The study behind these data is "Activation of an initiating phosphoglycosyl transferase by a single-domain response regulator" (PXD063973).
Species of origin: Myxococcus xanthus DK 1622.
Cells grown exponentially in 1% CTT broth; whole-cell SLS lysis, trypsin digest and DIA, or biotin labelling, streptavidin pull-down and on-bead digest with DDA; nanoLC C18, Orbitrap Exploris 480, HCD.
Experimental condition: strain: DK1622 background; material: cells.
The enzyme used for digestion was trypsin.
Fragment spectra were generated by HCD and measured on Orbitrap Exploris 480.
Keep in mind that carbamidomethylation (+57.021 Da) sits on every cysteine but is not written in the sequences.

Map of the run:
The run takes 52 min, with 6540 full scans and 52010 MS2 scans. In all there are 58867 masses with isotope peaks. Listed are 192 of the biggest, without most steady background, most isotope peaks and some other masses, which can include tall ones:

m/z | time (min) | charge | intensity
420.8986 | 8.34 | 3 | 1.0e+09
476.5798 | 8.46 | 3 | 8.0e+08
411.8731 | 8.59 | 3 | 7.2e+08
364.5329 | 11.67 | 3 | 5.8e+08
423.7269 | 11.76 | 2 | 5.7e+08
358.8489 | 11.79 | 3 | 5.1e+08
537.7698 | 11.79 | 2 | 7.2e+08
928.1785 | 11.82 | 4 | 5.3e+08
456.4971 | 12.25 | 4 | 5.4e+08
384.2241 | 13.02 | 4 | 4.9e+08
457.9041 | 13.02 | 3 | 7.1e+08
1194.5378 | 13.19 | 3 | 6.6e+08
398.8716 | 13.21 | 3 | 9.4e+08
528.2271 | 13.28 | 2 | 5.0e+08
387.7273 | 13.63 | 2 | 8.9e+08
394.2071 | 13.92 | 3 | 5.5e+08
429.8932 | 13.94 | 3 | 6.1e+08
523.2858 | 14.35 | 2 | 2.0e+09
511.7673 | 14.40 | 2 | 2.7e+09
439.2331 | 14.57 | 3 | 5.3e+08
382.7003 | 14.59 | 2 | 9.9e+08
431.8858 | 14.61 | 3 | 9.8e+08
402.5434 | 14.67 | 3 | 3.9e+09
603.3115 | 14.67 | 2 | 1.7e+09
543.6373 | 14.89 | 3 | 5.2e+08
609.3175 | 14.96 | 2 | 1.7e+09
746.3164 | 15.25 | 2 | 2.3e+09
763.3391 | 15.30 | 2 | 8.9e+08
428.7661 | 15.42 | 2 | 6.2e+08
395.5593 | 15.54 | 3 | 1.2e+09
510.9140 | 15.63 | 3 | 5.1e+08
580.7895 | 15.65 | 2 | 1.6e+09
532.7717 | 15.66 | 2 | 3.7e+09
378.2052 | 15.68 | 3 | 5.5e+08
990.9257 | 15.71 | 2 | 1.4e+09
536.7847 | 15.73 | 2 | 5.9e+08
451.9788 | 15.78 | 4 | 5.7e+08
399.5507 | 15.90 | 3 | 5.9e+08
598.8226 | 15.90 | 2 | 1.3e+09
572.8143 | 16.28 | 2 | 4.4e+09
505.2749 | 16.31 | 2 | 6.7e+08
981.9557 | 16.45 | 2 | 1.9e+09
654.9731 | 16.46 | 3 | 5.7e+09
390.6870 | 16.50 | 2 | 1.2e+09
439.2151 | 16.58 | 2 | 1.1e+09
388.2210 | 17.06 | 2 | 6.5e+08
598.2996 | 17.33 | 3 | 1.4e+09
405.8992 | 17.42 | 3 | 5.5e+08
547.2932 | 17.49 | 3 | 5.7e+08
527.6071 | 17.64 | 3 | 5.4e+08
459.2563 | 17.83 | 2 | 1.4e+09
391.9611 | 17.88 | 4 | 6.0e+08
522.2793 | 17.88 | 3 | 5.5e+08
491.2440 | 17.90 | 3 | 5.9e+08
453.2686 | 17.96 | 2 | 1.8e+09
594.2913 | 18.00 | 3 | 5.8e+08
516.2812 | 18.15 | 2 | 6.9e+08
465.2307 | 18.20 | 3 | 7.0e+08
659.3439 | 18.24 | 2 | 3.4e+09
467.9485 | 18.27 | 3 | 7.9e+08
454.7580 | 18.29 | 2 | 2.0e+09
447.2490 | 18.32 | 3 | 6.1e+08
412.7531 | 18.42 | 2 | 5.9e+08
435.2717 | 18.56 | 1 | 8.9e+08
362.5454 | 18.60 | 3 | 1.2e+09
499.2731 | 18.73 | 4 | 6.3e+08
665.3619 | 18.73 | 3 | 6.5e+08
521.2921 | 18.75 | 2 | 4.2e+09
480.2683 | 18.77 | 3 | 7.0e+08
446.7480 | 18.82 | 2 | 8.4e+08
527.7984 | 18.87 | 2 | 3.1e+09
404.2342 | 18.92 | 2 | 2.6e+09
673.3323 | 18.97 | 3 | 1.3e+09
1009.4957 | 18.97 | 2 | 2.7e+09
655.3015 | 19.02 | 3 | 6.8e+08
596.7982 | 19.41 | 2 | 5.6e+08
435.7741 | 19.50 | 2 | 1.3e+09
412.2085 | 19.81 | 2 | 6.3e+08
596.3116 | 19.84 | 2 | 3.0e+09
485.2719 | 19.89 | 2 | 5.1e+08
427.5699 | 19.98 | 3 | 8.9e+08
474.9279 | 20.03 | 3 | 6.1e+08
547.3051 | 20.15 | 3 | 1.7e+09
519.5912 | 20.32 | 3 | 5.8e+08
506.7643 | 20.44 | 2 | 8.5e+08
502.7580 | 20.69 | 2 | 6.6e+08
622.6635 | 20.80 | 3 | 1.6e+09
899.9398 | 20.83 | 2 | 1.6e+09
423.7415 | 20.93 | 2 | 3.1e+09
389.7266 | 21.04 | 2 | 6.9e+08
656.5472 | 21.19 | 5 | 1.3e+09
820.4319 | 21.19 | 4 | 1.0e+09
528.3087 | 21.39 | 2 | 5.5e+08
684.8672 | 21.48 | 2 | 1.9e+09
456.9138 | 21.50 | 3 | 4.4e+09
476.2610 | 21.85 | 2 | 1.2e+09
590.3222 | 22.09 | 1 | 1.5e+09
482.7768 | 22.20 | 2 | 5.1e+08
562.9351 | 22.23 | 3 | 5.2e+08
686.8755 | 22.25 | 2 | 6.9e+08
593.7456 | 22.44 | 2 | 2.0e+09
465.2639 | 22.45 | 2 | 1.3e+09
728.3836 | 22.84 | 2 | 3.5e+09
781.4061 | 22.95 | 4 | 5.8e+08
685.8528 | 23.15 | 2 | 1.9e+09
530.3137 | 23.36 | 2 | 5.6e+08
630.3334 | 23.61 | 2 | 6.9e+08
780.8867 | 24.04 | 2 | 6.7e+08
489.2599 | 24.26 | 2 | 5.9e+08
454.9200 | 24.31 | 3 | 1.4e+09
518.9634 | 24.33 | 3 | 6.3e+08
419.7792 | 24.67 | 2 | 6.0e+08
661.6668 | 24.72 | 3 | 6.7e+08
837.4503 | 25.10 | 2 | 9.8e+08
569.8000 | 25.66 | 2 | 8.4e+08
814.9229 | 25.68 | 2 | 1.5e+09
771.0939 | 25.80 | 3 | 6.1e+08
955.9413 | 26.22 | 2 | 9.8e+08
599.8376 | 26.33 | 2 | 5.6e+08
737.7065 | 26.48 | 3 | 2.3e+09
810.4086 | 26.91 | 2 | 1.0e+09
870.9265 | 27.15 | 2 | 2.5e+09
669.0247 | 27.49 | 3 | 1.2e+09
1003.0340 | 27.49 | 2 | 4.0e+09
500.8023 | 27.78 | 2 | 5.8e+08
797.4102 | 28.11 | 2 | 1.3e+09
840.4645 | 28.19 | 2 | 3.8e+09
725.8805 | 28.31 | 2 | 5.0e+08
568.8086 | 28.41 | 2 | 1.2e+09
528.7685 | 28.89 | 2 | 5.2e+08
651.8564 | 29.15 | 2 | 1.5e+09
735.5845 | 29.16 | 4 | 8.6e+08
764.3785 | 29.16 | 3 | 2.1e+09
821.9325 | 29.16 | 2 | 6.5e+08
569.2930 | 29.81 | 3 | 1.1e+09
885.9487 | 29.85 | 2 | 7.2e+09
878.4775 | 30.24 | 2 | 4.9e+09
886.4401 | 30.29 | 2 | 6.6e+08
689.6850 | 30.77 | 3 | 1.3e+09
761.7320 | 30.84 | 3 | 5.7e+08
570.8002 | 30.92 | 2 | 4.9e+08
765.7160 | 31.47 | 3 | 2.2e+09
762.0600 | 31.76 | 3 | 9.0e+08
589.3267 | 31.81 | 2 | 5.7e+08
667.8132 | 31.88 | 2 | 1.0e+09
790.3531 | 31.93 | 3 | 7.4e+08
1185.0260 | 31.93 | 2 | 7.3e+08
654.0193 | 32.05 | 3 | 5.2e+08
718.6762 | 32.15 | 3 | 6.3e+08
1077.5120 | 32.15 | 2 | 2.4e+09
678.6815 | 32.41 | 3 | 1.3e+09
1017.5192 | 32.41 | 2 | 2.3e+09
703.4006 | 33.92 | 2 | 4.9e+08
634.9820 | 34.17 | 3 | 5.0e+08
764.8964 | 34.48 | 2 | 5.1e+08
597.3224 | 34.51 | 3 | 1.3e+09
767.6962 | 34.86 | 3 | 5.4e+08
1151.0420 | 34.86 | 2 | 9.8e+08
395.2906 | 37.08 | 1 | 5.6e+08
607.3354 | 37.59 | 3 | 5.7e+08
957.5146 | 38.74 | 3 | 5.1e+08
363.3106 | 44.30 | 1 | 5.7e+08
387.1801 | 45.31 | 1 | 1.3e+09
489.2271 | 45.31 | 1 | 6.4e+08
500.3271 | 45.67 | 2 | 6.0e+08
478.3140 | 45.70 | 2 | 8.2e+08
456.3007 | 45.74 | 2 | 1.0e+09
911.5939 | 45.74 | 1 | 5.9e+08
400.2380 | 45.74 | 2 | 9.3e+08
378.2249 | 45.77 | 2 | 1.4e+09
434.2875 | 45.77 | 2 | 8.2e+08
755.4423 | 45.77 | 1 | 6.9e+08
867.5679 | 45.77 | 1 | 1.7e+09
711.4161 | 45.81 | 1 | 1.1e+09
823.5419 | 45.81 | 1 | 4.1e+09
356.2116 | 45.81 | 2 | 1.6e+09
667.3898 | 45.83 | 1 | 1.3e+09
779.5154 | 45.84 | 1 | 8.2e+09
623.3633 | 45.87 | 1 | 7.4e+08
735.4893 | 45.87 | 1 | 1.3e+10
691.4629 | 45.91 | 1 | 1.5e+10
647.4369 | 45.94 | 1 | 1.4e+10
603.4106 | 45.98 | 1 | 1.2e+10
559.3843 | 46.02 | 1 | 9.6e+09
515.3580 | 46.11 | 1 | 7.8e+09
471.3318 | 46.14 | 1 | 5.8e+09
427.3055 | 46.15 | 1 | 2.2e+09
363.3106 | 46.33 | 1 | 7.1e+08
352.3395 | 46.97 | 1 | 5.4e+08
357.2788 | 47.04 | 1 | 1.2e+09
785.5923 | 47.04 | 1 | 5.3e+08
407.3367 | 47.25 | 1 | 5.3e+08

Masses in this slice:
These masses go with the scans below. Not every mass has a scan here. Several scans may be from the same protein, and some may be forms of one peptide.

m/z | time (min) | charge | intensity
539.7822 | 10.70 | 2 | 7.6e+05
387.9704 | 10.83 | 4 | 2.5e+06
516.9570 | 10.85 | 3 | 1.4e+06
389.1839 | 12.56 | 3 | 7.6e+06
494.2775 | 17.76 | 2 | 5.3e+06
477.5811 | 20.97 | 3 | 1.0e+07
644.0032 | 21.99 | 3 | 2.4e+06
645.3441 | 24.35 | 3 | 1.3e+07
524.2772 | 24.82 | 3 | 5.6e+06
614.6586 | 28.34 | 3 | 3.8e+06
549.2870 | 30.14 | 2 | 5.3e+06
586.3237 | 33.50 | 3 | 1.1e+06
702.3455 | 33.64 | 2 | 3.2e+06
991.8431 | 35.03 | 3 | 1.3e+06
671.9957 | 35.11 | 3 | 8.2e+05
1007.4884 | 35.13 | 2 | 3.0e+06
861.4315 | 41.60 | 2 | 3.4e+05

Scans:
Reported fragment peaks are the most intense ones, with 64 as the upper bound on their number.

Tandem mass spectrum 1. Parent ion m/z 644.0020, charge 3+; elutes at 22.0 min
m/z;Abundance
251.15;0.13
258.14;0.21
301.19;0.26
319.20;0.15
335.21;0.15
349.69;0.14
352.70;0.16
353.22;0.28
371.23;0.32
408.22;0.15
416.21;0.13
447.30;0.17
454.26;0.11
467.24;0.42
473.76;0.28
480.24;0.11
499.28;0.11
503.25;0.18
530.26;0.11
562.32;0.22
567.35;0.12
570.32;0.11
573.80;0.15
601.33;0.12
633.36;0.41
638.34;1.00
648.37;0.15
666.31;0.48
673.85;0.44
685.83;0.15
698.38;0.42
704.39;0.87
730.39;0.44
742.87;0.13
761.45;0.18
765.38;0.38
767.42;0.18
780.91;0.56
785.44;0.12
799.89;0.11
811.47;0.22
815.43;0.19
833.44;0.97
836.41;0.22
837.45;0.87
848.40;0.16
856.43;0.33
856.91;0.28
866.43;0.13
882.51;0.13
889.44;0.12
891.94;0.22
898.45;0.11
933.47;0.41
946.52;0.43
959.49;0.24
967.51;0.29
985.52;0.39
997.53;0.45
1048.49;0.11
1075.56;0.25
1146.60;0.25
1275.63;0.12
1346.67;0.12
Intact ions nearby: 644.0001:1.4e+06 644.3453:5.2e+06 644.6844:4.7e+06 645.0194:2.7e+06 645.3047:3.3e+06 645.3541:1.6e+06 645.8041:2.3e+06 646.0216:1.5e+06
Candidate sequences:
1) KAGLEAQLADPAVYSN(deam)GPK [99%]
Protein: ABC transporter, ATP-binding protein (MXAN_2407, Q1D9P6)
Peak assignments: 301.19 [y3] | 416.21 [y4] | 503.25 [y5] | 666.31 [y6] | 765.38 [y7] | 836.41 [y8] | 933.47 [y9] | 467.24 [y9++] | 1048.49 [y10] | 499.28 [b5] | 570.32 [b6] | 698.38 [b7] | 349.69 [b7++] | 811.47 [b8] | 882.51 [b9] | 997.53 [b10] | 856.91 [y17-H2O++] | 353.22 [b4-NH3]

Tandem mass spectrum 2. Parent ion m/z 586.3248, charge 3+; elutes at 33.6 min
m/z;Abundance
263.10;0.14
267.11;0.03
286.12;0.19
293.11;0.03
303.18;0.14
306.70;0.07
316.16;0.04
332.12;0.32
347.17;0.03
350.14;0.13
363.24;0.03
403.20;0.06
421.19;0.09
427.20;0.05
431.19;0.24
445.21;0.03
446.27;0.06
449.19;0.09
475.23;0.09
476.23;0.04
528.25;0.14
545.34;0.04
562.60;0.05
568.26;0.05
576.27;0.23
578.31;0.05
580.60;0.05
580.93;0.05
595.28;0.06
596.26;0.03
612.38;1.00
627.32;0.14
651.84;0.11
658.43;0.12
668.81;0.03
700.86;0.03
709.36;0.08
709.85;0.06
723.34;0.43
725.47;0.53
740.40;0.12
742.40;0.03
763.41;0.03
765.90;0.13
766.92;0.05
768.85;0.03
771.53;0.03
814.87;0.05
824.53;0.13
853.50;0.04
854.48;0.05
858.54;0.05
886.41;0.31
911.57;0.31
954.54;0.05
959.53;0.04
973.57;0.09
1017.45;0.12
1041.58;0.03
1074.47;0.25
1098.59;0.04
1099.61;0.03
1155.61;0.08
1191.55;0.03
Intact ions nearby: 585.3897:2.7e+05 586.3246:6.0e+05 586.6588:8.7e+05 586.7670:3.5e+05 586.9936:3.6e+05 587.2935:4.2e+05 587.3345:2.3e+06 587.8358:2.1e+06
Candidate sequences:
1) LLLDFGGSTLLVTHDR [90%]
Protein: ABC transporter, ATP-binding protein (MXAN_2407, Q1D9P6)
Peak assignments: 427.20 [y3] | 528.25 [y4] | 627.32 [y5] | 740.40 [y6] | 853.50 [y7] | 954.54 [y8] | 1041.58 [y9] | 1098.59 [y10] | 1155.61 [y11] | 578.31 [y11++] | 651.84 [y12++] | 709.36 [y13++] | 765.90 [y14++] | 700.86 [y13-NH3++]

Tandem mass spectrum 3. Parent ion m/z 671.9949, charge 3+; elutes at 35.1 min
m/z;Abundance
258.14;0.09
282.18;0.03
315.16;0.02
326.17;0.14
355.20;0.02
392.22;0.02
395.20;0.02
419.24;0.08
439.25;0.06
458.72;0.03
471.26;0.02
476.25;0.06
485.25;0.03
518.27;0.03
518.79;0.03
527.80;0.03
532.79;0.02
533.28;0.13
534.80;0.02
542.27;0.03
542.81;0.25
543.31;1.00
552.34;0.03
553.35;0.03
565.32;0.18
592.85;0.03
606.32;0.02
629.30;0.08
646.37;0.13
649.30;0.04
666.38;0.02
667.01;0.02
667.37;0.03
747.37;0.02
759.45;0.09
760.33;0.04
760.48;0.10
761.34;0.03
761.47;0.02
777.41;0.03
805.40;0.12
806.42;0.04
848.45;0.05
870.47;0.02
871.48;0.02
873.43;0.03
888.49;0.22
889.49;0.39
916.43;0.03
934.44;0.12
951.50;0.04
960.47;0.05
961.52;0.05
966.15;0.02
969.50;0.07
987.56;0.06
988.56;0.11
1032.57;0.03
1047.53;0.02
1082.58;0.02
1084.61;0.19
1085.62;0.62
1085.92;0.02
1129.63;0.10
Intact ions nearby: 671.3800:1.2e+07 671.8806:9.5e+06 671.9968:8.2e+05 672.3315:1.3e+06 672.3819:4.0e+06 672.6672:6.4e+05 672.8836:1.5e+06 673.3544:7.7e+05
Candidate sequences:
1) FSPEPAAGPSLSIMSFGYR [90%]
Protein: Nucleotide-binding protein MXAN_6564 (MXAN_6564, Q1CY37)
Peak assignments: 395.20 [y3] | 542.27 [y4] | 873.43 [y7] | 960.47 [y8] | 777.41 [y15++] | 629.30 [b6] | 649.30 [y12-NH3++]
Probably mixed in: TGVPVEILNPFR [z=2] - 258.14 [b3] | 355.20 [b4] | 419.24 [y3] | 533.28 [y4] | 646.37 [y5] | 759.45 [y6] | 888.49 [y7] | 1084.61 [y9]

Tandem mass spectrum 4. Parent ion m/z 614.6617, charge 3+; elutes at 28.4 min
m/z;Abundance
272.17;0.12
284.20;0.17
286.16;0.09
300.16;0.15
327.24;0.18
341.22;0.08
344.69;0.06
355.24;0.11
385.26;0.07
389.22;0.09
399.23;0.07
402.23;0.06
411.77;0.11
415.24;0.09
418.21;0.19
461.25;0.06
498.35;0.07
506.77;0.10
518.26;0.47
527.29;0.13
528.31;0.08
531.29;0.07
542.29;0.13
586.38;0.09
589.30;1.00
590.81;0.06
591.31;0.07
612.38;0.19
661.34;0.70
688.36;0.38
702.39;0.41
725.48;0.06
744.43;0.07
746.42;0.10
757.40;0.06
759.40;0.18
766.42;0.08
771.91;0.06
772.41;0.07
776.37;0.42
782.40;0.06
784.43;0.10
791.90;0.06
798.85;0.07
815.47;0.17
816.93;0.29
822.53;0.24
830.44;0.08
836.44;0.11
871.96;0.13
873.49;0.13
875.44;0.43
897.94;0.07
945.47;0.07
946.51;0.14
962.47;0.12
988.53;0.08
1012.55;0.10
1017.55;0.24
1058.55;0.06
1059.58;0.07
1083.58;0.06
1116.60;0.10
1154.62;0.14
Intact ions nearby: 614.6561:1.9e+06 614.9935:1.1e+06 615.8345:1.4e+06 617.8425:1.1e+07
Candidate sequences:
1) VAEVQKELDAAVAEVDR [90%]
Protein: ABC transporter, ATP-binding protein (MXAN_2407, Q1D9P6)
Peak assignments: 389.22 [y3] | 518.26 [y4] | 589.30 [y5] | 688.36 [y6] | 344.69 [y6++] | 759.40 [y7] | 830.44 [y8] | 945.47 [y9] | 1058.55 [y10] | 771.91 [y14++] | 836.44 [y15++] | 871.96 [y16++] | 300.16 [b3] | 399.23 [b4] | 527.29 [b5] | 784.43 [b7] | 1012.55 [b9] | 506.77 [b9++] | 1083.58 [b10] | 542.29 [b10++] | 1154.62 [b11] | 766.42 [b7-H2O] | 772.41 [y14++ M+1]

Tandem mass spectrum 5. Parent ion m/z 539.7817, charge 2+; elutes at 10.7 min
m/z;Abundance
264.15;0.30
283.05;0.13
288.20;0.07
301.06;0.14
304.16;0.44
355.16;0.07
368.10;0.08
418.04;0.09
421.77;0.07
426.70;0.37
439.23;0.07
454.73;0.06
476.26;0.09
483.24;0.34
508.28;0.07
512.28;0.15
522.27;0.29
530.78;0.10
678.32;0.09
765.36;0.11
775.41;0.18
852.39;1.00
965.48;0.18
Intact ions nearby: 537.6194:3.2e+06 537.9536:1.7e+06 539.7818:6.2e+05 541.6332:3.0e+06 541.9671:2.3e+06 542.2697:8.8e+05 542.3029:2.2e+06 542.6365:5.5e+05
Candidate sequences:
1) ILSSMKDER [99%]
Protein: 6-phosphogluconate dehydrogenase, decarboxylating (gnd, Q1DDR1)
Peak assignments: 304.16 [y2] | 678.32 [y5] | 765.36 [y6] | 852.39 [y7] | 426.70 [y7++] | 965.48 [y8] | 483.24 [y8++] | 775.41 [b7] | 530.78 [precursor-H2O++]

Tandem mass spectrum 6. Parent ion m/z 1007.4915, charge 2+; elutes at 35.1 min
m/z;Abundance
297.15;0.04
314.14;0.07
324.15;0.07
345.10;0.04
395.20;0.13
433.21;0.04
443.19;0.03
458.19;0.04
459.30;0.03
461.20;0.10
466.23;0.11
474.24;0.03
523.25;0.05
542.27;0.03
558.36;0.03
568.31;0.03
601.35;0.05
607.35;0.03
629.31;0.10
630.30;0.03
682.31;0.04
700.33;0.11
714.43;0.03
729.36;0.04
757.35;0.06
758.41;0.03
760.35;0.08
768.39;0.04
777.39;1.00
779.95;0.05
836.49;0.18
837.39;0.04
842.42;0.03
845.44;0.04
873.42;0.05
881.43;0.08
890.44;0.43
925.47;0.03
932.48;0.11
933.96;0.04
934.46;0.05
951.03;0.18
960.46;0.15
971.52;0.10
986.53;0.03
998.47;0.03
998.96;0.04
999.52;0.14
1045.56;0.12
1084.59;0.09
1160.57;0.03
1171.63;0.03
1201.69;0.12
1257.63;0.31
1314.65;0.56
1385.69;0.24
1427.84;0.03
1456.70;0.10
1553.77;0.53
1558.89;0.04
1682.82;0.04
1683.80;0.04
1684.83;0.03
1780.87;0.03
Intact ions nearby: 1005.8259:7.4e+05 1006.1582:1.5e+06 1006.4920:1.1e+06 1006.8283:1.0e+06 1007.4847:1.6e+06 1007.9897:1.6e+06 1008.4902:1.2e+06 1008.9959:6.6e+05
Same neutral mass as scan 3, in a different charge state and at about the same time. The peaks in common include that scan's b6, y3, y4, y7, y8 and y15++.
Candidate sequences:
1) FSPEPAAGPSLSIMSFGYR [99%]
Protein: Nucleotide-binding protein MXAN_6564 (MXAN_6564, Q1CY37)
Peak assignments: 395.20 [y3] | 542.27 [y4] | 760.35 [y6] | 873.42 [y7] | 960.46 [y8] | 1160.57 [y10] | 1257.63 [y11] | 1314.65 [y12] | 1456.70 [y14] | 1553.77 [y15] | 777.39 [y15++] | 1682.82 [y16] | 890.44 [y17++] | 933.96 [y18++] | 461.20 [b4] | 629.31 [b6] | 700.33 [b7] | 757.35 [b8] | 1385.69 [b14] | 768.39 [y15-H2O++] | 881.43 [y17-H2O++] | 443.19 [b4-H2O] | 682.31 [b7-H2O] | 729.36 [a8] | 998.47 [precursor-H2O++] | 998.96 [precursor-NH3++] | 297.15 [int(PAAG)] | 324.15 [int(PEP)] | 466.23 [int(PEPAA)] | 523.25 [int(PEPAAG)] | 934.46 [y18++ M+1]

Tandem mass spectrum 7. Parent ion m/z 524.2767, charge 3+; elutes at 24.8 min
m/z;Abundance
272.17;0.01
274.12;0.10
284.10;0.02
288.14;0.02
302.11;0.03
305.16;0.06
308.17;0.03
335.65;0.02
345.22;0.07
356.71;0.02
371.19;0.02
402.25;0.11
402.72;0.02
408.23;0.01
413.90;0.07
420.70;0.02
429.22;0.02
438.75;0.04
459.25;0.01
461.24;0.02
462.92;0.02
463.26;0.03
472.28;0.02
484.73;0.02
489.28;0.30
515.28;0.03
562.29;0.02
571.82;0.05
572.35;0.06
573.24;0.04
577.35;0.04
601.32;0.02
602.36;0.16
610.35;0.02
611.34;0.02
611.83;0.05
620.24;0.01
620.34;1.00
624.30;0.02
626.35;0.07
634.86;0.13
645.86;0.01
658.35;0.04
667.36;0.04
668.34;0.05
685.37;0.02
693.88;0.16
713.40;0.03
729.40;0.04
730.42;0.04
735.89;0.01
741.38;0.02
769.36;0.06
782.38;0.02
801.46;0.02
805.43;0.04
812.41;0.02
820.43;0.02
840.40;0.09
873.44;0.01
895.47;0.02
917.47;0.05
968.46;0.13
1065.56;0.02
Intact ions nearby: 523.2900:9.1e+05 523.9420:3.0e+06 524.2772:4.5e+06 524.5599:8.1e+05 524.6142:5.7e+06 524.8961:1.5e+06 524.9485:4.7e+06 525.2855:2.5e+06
Candidate sequences:
1) DWDRPVAQLSGGLR with an M+1 precursor [99%]
Protein: ABC transporter, ATP-binding protein (MXAN_2407, Q1D9P6)
Peak assignments: 345.22 [y3] | 402.25 [y4] | 489.28 [y5] | 602.36 [y6] | 730.42 [y7] | 801.46 [y8] | 577.35 [y11++] | 634.86 [y12++] | 302.11 [b2] | 573.24 [b4] | 335.65 [b5++] | 769.36 [b6] | 840.40 [b7] | 420.70 [b7++] | 968.46 [b8] | 484.73 [b8++] | 713.40 [y7-NH3] | 356.71 [y7-H2O++] | 626.35 [y12-NH3++] | 284.10 [b2-H2O] | 274.12 [a2]

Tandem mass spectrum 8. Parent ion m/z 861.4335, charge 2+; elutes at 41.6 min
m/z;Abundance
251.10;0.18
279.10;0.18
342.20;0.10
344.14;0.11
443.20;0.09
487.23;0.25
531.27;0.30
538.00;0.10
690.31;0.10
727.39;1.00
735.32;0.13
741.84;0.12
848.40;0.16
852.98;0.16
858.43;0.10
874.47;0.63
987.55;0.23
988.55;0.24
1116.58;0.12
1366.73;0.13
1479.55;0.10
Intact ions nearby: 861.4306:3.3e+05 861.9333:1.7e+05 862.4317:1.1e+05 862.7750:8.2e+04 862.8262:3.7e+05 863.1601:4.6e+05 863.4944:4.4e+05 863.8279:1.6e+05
Candidate sequences:
1) DYLDDLLFPVPMQR [90%]
Protein: ABC transporter, ATP-binding protein (MXAN_2407, Q1D9P6)
Peak assignments: 531.27 [y4] | 727.39 [y6] | 874.47 [y7] | 987.55 [y8] | 279.10 [b2] | 735.32 [b6] | 848.40 [b7] | 251.10 [a2] | 344.14 [int(LDD)] | 988.55 [y8 M+1]

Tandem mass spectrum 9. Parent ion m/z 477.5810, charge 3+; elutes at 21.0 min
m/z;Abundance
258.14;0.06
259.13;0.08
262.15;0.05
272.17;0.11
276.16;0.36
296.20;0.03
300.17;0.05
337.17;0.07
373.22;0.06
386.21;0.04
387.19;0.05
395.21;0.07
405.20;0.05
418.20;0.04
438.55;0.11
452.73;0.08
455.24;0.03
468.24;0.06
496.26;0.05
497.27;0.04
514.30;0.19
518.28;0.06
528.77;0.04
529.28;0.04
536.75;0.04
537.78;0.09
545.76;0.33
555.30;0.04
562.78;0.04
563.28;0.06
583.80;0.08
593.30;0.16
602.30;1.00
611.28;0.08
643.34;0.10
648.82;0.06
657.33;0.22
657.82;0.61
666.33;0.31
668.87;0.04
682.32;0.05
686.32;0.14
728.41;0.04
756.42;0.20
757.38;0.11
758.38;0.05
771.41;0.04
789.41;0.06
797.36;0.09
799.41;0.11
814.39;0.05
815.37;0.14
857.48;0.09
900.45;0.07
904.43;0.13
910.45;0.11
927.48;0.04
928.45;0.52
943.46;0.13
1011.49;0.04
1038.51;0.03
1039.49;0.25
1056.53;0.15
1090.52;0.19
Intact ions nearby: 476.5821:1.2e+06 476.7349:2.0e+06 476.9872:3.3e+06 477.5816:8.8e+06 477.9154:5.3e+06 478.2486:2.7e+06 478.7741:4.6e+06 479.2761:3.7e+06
Candidate sequences:
1) VQLWDRDIEKE [99%]
Protein: Nucleotide-binding protein MXAN_6564 (MXAN_6564, Q1CY37)
Peak assignments: 276.16 [y2] | 405.20 [y3] | 518.28 [y4] | 789.41 [y6] | 395.21 [y6++] | 904.43 [y7] | 452.73 [y7++] | 1090.52 [y8] | 545.76 [y8++] | 602.30 [y9++] | 666.33 [y10++] | 258.14 [y2-H2O] | 259.13 [y2-NH3] | 387.19 [y3-H2O] | 771.41 [y6-H2O] | 386.21 [y6-H2O++] | 536.75 [y8-H2O++] | 593.30 [y9-H2O++] | 657.33 [y10-H2O++] | 657.82 [y10-NH3++] | 272.17 [int(LW-CO)] | 300.17 [int(LW)]

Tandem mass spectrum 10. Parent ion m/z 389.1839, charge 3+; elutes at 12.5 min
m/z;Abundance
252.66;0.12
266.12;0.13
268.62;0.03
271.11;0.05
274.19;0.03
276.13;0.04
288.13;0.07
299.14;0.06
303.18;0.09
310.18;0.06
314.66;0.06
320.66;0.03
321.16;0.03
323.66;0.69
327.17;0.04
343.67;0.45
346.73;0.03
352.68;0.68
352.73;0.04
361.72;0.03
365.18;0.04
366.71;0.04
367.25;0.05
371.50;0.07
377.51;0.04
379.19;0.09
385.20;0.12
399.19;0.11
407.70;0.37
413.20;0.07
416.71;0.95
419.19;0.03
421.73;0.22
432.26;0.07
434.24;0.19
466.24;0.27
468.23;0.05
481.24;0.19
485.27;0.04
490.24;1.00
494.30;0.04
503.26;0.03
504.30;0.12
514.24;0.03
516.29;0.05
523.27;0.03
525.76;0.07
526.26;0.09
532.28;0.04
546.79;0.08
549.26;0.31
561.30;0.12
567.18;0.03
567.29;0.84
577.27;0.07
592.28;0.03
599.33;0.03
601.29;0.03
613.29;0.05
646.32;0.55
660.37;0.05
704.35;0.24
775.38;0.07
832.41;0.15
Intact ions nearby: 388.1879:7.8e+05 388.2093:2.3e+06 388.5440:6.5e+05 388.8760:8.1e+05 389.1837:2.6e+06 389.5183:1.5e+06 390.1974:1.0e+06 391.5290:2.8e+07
Candidate sequences:
1) DAFGAHTYQR [99%]
Protein: 6-phosphogluconate dehydrogenase, decarboxylating (gnd, Q1DDR1)
Peak assignments: 303.18 [y2] | 466.24 [y3] | 567.29 [y4] | 704.35 [y5] | 352.68 [y5++] | 775.38 [y6] | 832.41 [y7] | 416.71 [y7++] | 490.24 [y8++] | 327.17 [y8+++] | 525.76 [y9++] | 343.67 [y5-H2O++] | 379.19 [y6-H2O++] | 407.70 [y7-H2O++] | 481.24 [y8-H2O++] | 266.12 [int(GAH)] | 276.13 [int(AFG)]

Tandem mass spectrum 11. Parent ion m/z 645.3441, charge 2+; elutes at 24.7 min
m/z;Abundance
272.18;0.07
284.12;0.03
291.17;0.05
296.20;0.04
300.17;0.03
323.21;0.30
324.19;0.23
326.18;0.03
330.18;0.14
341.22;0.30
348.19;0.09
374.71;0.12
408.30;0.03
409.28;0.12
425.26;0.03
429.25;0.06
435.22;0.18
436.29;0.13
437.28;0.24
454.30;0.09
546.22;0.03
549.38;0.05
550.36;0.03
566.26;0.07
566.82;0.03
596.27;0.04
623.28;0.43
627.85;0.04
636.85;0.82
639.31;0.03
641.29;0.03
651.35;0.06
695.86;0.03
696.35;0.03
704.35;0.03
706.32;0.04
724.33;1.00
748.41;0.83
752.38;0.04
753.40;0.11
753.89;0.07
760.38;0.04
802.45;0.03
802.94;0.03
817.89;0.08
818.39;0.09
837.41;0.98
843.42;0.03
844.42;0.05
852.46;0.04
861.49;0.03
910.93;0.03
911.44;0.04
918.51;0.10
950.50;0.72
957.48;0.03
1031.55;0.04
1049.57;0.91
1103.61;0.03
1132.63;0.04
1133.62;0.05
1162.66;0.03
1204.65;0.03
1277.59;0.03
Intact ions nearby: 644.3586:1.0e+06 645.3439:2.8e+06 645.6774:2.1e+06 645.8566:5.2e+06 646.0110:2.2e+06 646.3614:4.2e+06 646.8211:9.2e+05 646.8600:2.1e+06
Candidate sequences:
1) (pyro)-QIVIITGM(ox)SGSGK [90%]
Protein: Nucleotide-binding protein MXAN_6564 (MXAN_6564, Q1CY37)
Peak assignments: 291.17 [y3] | 348.19 [y4] | 435.22 [y5] | 324.19 [b3] | 437.28 [b4] | 550.36 [b5] | 296.20 [a3] | 409.28 [a4]
Probably mixed in: VMVVVSDTGQGIPPEHLR [z=3] - 330.18 [b3] | 425.26 [y3] | 429.25 [b4] | 748.41 [y6] | 861.49 [y7] | 918.51 [y8] | 1204.65 [y11]

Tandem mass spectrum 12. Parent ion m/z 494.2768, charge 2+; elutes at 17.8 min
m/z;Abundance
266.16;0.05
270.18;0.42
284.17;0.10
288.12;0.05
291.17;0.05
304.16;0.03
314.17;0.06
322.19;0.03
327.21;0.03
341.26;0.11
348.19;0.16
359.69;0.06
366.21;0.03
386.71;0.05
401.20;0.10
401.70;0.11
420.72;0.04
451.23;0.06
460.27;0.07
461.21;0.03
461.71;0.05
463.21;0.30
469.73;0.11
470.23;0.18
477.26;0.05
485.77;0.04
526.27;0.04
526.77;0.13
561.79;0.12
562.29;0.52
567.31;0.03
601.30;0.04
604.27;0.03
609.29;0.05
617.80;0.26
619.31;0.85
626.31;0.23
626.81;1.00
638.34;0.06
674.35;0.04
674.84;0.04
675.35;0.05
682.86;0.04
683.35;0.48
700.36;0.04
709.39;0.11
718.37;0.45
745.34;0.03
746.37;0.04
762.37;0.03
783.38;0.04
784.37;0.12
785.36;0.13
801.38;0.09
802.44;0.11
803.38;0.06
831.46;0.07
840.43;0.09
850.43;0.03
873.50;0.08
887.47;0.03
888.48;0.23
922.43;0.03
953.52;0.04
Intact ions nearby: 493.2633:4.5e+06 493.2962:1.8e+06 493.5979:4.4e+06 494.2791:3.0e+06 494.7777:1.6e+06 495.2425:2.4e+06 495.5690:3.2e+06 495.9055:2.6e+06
Candidate sequences:
1) VGLVGVN(deam)GSGK [99%]
Protein: ABC transporter, ATP-binding protein (MXAN_2407, Q1D9P6)
Peak assignments: 291.17 [y3] | 348.19 [y4] | 463.21 [y5] | 562.29 [y6] | 619.31 [y7] | 718.37 [y8] | 359.69 [y8++] | 831.46 [y9] | 888.48 [y10] | 270.18 [b3] | 601.30 [y7-H2O] | 700.36 [y8-H2O] | 485.77 [precursor-NH3++] | 327.21 [int(GLVG)]

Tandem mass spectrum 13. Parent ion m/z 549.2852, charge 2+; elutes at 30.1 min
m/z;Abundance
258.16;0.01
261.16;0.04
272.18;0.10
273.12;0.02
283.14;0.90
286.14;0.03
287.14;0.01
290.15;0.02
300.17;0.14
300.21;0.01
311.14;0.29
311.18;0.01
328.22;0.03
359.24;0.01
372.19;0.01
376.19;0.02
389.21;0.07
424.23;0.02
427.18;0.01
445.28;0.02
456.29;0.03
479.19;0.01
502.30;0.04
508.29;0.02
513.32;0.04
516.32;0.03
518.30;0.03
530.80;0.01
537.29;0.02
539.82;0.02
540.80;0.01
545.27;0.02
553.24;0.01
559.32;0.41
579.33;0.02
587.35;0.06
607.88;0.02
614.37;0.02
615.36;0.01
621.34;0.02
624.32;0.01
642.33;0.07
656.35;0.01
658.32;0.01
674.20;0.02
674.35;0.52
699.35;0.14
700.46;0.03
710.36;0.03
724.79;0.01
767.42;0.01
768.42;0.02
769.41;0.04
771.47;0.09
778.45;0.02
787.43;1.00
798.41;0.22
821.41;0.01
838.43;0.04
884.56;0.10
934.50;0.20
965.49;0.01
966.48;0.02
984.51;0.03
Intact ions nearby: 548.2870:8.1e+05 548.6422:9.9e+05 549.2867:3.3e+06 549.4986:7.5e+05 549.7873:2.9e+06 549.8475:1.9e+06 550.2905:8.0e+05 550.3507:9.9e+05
Candidate sequences:
1) YFLDGLVDR [99%]
Protein: ABC transporter, ATP-binding protein (MXAN_2407, Q1D9P6)
Peak assignments: 290.15 [y2] | 389.21 [y3] | 502.30 [y4] | 559.32 [y5] | 674.35 [y6] | 787.43 [y7] | 934.50 [y8] | 311.14 [b2] | 424.23 [b3] | 273.12 [y2-NH3] | 372.19 [y3-NH3] | 283.14 [a2] | 261.16 [int(FL)] | 286.14 [int(LDG)] | 376.19 [int(FLD)]
Probably mixed in: TLLAIAAGLQK [z=2] - 328.22 [b3] | 445.28 [y4] | 516.32 [y5] | 587.35 [y6] | 771.47 [y8] | 884.56 [y9]

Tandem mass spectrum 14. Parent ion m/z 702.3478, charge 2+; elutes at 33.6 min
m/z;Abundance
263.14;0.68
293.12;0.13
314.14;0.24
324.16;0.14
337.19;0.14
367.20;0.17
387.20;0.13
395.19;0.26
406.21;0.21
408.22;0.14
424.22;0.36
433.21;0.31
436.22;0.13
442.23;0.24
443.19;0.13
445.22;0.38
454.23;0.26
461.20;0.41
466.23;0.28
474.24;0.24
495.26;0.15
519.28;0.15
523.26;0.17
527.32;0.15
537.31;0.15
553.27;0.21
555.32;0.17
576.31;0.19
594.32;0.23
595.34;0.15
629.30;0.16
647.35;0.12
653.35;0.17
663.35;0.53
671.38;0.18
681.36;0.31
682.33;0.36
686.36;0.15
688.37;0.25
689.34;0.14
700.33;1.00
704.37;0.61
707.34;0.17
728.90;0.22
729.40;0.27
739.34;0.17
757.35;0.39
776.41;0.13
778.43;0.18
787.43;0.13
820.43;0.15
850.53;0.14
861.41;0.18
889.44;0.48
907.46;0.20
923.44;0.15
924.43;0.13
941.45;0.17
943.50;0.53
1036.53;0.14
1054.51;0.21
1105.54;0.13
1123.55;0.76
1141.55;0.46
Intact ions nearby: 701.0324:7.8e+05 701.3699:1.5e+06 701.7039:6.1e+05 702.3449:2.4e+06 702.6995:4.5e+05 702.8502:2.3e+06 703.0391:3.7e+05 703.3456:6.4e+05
Against scan 6, this peptide measures about 610.29 Da lighter. Recurring here: scan 6's b4, b6, b7 and b8. Shifted by that mass: scan 6's y7 to 263.14 (y2 here), y11 to 647.35 (y6 here), y12 to 704.37 (y7 here), y15 to 943.50 (y10 here).
Candidate sequences:
1) FSPEPAAGPSLSIM [99%]
Protein: Nucleotide-binding protein MXAN_6564 (MXAN_6564, Q1CY37)
Peak assignments: 263.14 [y2] | 647.35 [y6] | 704.37 [y7] | 943.50 [y10] | 461.20 [b4] | 629.30 [b6] | 700.33 [b7] | 757.35 [b8] | 941.45 [b10] | 1054.51 [b11] | 1141.55 [b12] | 686.36 [y7-H2O] | 443.19 [b4-H2O] | 682.33 [b7-H2O] | 739.34 [b8-H2O] | 923.44 [b10-H2O] | 1036.53 [b11-H2O] | 1123.55 [b12-H2O] | 433.21 [a4] | 324.16 [int(PEP)] | 395.19 [int(PEPA)] | 466.23 [int(PEPAA)] | 523.26 [int(PEPAAG)]

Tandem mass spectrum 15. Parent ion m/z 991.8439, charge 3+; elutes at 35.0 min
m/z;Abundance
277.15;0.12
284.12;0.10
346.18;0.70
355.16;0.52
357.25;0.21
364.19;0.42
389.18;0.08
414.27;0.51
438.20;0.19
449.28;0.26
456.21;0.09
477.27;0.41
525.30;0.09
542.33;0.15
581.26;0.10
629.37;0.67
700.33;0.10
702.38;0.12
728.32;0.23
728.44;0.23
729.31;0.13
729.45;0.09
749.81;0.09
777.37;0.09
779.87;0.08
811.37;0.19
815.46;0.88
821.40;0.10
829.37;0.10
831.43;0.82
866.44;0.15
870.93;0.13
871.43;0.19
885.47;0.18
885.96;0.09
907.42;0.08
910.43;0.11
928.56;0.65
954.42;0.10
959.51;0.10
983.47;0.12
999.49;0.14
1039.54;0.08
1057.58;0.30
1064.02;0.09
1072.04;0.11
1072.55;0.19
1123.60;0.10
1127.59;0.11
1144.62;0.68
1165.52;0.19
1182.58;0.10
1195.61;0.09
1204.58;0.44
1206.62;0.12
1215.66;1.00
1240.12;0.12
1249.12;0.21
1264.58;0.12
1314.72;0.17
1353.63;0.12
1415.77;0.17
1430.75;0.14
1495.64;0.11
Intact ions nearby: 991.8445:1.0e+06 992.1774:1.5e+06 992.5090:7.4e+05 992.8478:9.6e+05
Candidate sequences:
1) VTYLPQEPEFPEGATVASELSVSQGPLK [99%]
Protein: ABC transporter, ATP-binding protein (MXAN_2407, Q1D9P6)
Peak assignments: 357.25 [y3] | 414.27 [y4] | 542.33 [y5] | 629.37 [y6] | 728.44 [y7] | 815.46 [y8] | 928.56 [y9] | 1057.58 [y10] | 1144.62 [y11] | 1215.66 [y12] | 1314.72 [y13] | 1415.77 [y14] | 885.47 [y18++] | 1072.04 [y21++] | 1249.12 [y24++] | 364.19 [b3] | 477.27 [b4] | 702.38 [b6] | 831.43 [b7] | 1204.58 [b10] | 525.30 [y5-NH3] | 1127.59 [y11-NH3] | 1240.12 [y24-H2O++] | 346.18 [b3-H2O] | 449.28 [a4] | 277.15 [int(YL)] | 284.12 [int(PEG)] | 355.16 [int(PQE)] | 456.21 [int(PEGAT)] | 581.26 [int(PQEPE)]

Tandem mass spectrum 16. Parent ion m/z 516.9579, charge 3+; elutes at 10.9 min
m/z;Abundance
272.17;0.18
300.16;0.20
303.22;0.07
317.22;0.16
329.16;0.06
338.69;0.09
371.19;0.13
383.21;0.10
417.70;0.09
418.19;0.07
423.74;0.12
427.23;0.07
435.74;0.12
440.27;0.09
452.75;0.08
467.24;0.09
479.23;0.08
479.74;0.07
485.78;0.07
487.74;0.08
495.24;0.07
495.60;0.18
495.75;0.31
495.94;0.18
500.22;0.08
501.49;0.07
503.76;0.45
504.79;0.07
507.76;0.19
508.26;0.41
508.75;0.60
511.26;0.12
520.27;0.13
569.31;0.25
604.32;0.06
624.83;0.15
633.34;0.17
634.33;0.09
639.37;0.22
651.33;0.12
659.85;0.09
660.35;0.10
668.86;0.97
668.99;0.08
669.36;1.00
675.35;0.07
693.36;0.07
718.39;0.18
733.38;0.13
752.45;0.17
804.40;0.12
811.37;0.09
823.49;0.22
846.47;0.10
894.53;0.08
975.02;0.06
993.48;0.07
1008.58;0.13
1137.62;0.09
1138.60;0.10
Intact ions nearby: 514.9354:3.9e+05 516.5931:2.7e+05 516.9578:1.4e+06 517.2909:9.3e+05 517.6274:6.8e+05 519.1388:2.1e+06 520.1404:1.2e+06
Candidate sequences:
1) LVAQENAALAQHKR [99%]
Protein: ABC transporter, ATP-binding protein (MXAN_2407, Q1D9P6)
Peak assignments: 303.22 [y2] | 440.27 [y3] | 639.37 [y5] | 752.45 [y6] | 823.49 [y7] | 894.53 [y8] | 1008.58 [y9] | 504.79 [y9++] | 1137.62 [y10] | 569.31 [y10++] | 633.34 [y11++] | 668.86 [y12++] | 718.39 [y13++] | 624.83 [y11-NH3++] | 659.85 [y12-H2O++] | 660.35 [y12-NH3++] | 669.36 [y12++ M+1]

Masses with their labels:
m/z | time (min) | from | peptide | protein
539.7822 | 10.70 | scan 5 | ILSSMKDER | gnd
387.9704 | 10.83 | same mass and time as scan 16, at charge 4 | LVAQENAALAQHKR | ABC transporter, ATP-binding protein (Q1D9P6)
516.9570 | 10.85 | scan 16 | LVAQENAALAQHKR | ABC transporter, ATP-binding protein (Q1D9P6)
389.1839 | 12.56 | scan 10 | DAFGAHTYQR | gnd
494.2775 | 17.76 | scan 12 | VGLVGVN(deam)GSGK | ABC transporter, ATP-binding protein (Q1D9P6)
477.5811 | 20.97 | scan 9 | VQLWDRDIEKE | MXAN_6564
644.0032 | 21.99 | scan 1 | KAGLEAQLADPAVYSN(deam)GPK | ABC transporter, ATP-binding protein (Q1D9P6)
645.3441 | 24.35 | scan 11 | (pyro)-QIVIITGM(ox)SGSGK | MXAN_6564
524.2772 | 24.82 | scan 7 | DWDRPVAQLSGGLR with an M+1 precursor | ABC transporter, ATP-binding protein (Q1D9P6)
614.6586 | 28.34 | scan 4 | VAEVQKELDAAVAEVDR | ABC transporter, ATP-binding protein (Q1D9P6)
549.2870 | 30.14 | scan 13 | YFLDGLVDR | ABC transporter, ATP-binding protein (Q1D9P6)
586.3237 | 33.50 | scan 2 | LLLDFGGSTLLVTHDR | ABC transporter, ATP-binding protein (Q1D9P6)
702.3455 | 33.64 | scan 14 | FSPEPAAGPSLSIM | MXAN_6564
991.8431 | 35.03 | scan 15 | VTYLPQEPEFPEGATVASELSVSQGPLK | ABC transporter, ATP-binding protein (Q1D9P6)
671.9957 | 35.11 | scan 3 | FSPEPAAGPSLSIMSFGYR | MXAN_6564
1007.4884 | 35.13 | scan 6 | FSPEPAAGPSLSIMSFGYR | MXAN_6564
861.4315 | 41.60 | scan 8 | DYLDDLLFPVPMQR | ABC transporter, ATP-binding protein (Q1D9P6)

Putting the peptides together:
- Scans 1, 2, 4, 7, 8, 12, 13, 15 and 16: 9 peptides of ABC transporter, ATP-binding protein (MXAN_2407, Q1D9P6). These scans cover residues 32-42, 68-95, 153-166, 218-226, 251-264, 425-438, 485-500 and 591-626 of its 642 residues.
- Scans 3, 6, 9, 11 and 14: 4 peptides of Nucleotide-binding protein MXAN_6564 (MXAN_6564, Q1CY37). These scans cover residues 7-19, 157-175 and 277-287 of its 287 residues.
- Scans 5 and 10: 2 peptides of 6-phosphogluconate dehydrogenase, decarboxylating (gnd, Q1DDR1). These scans cover residues 291-299 and 450-459 of its 474 residues.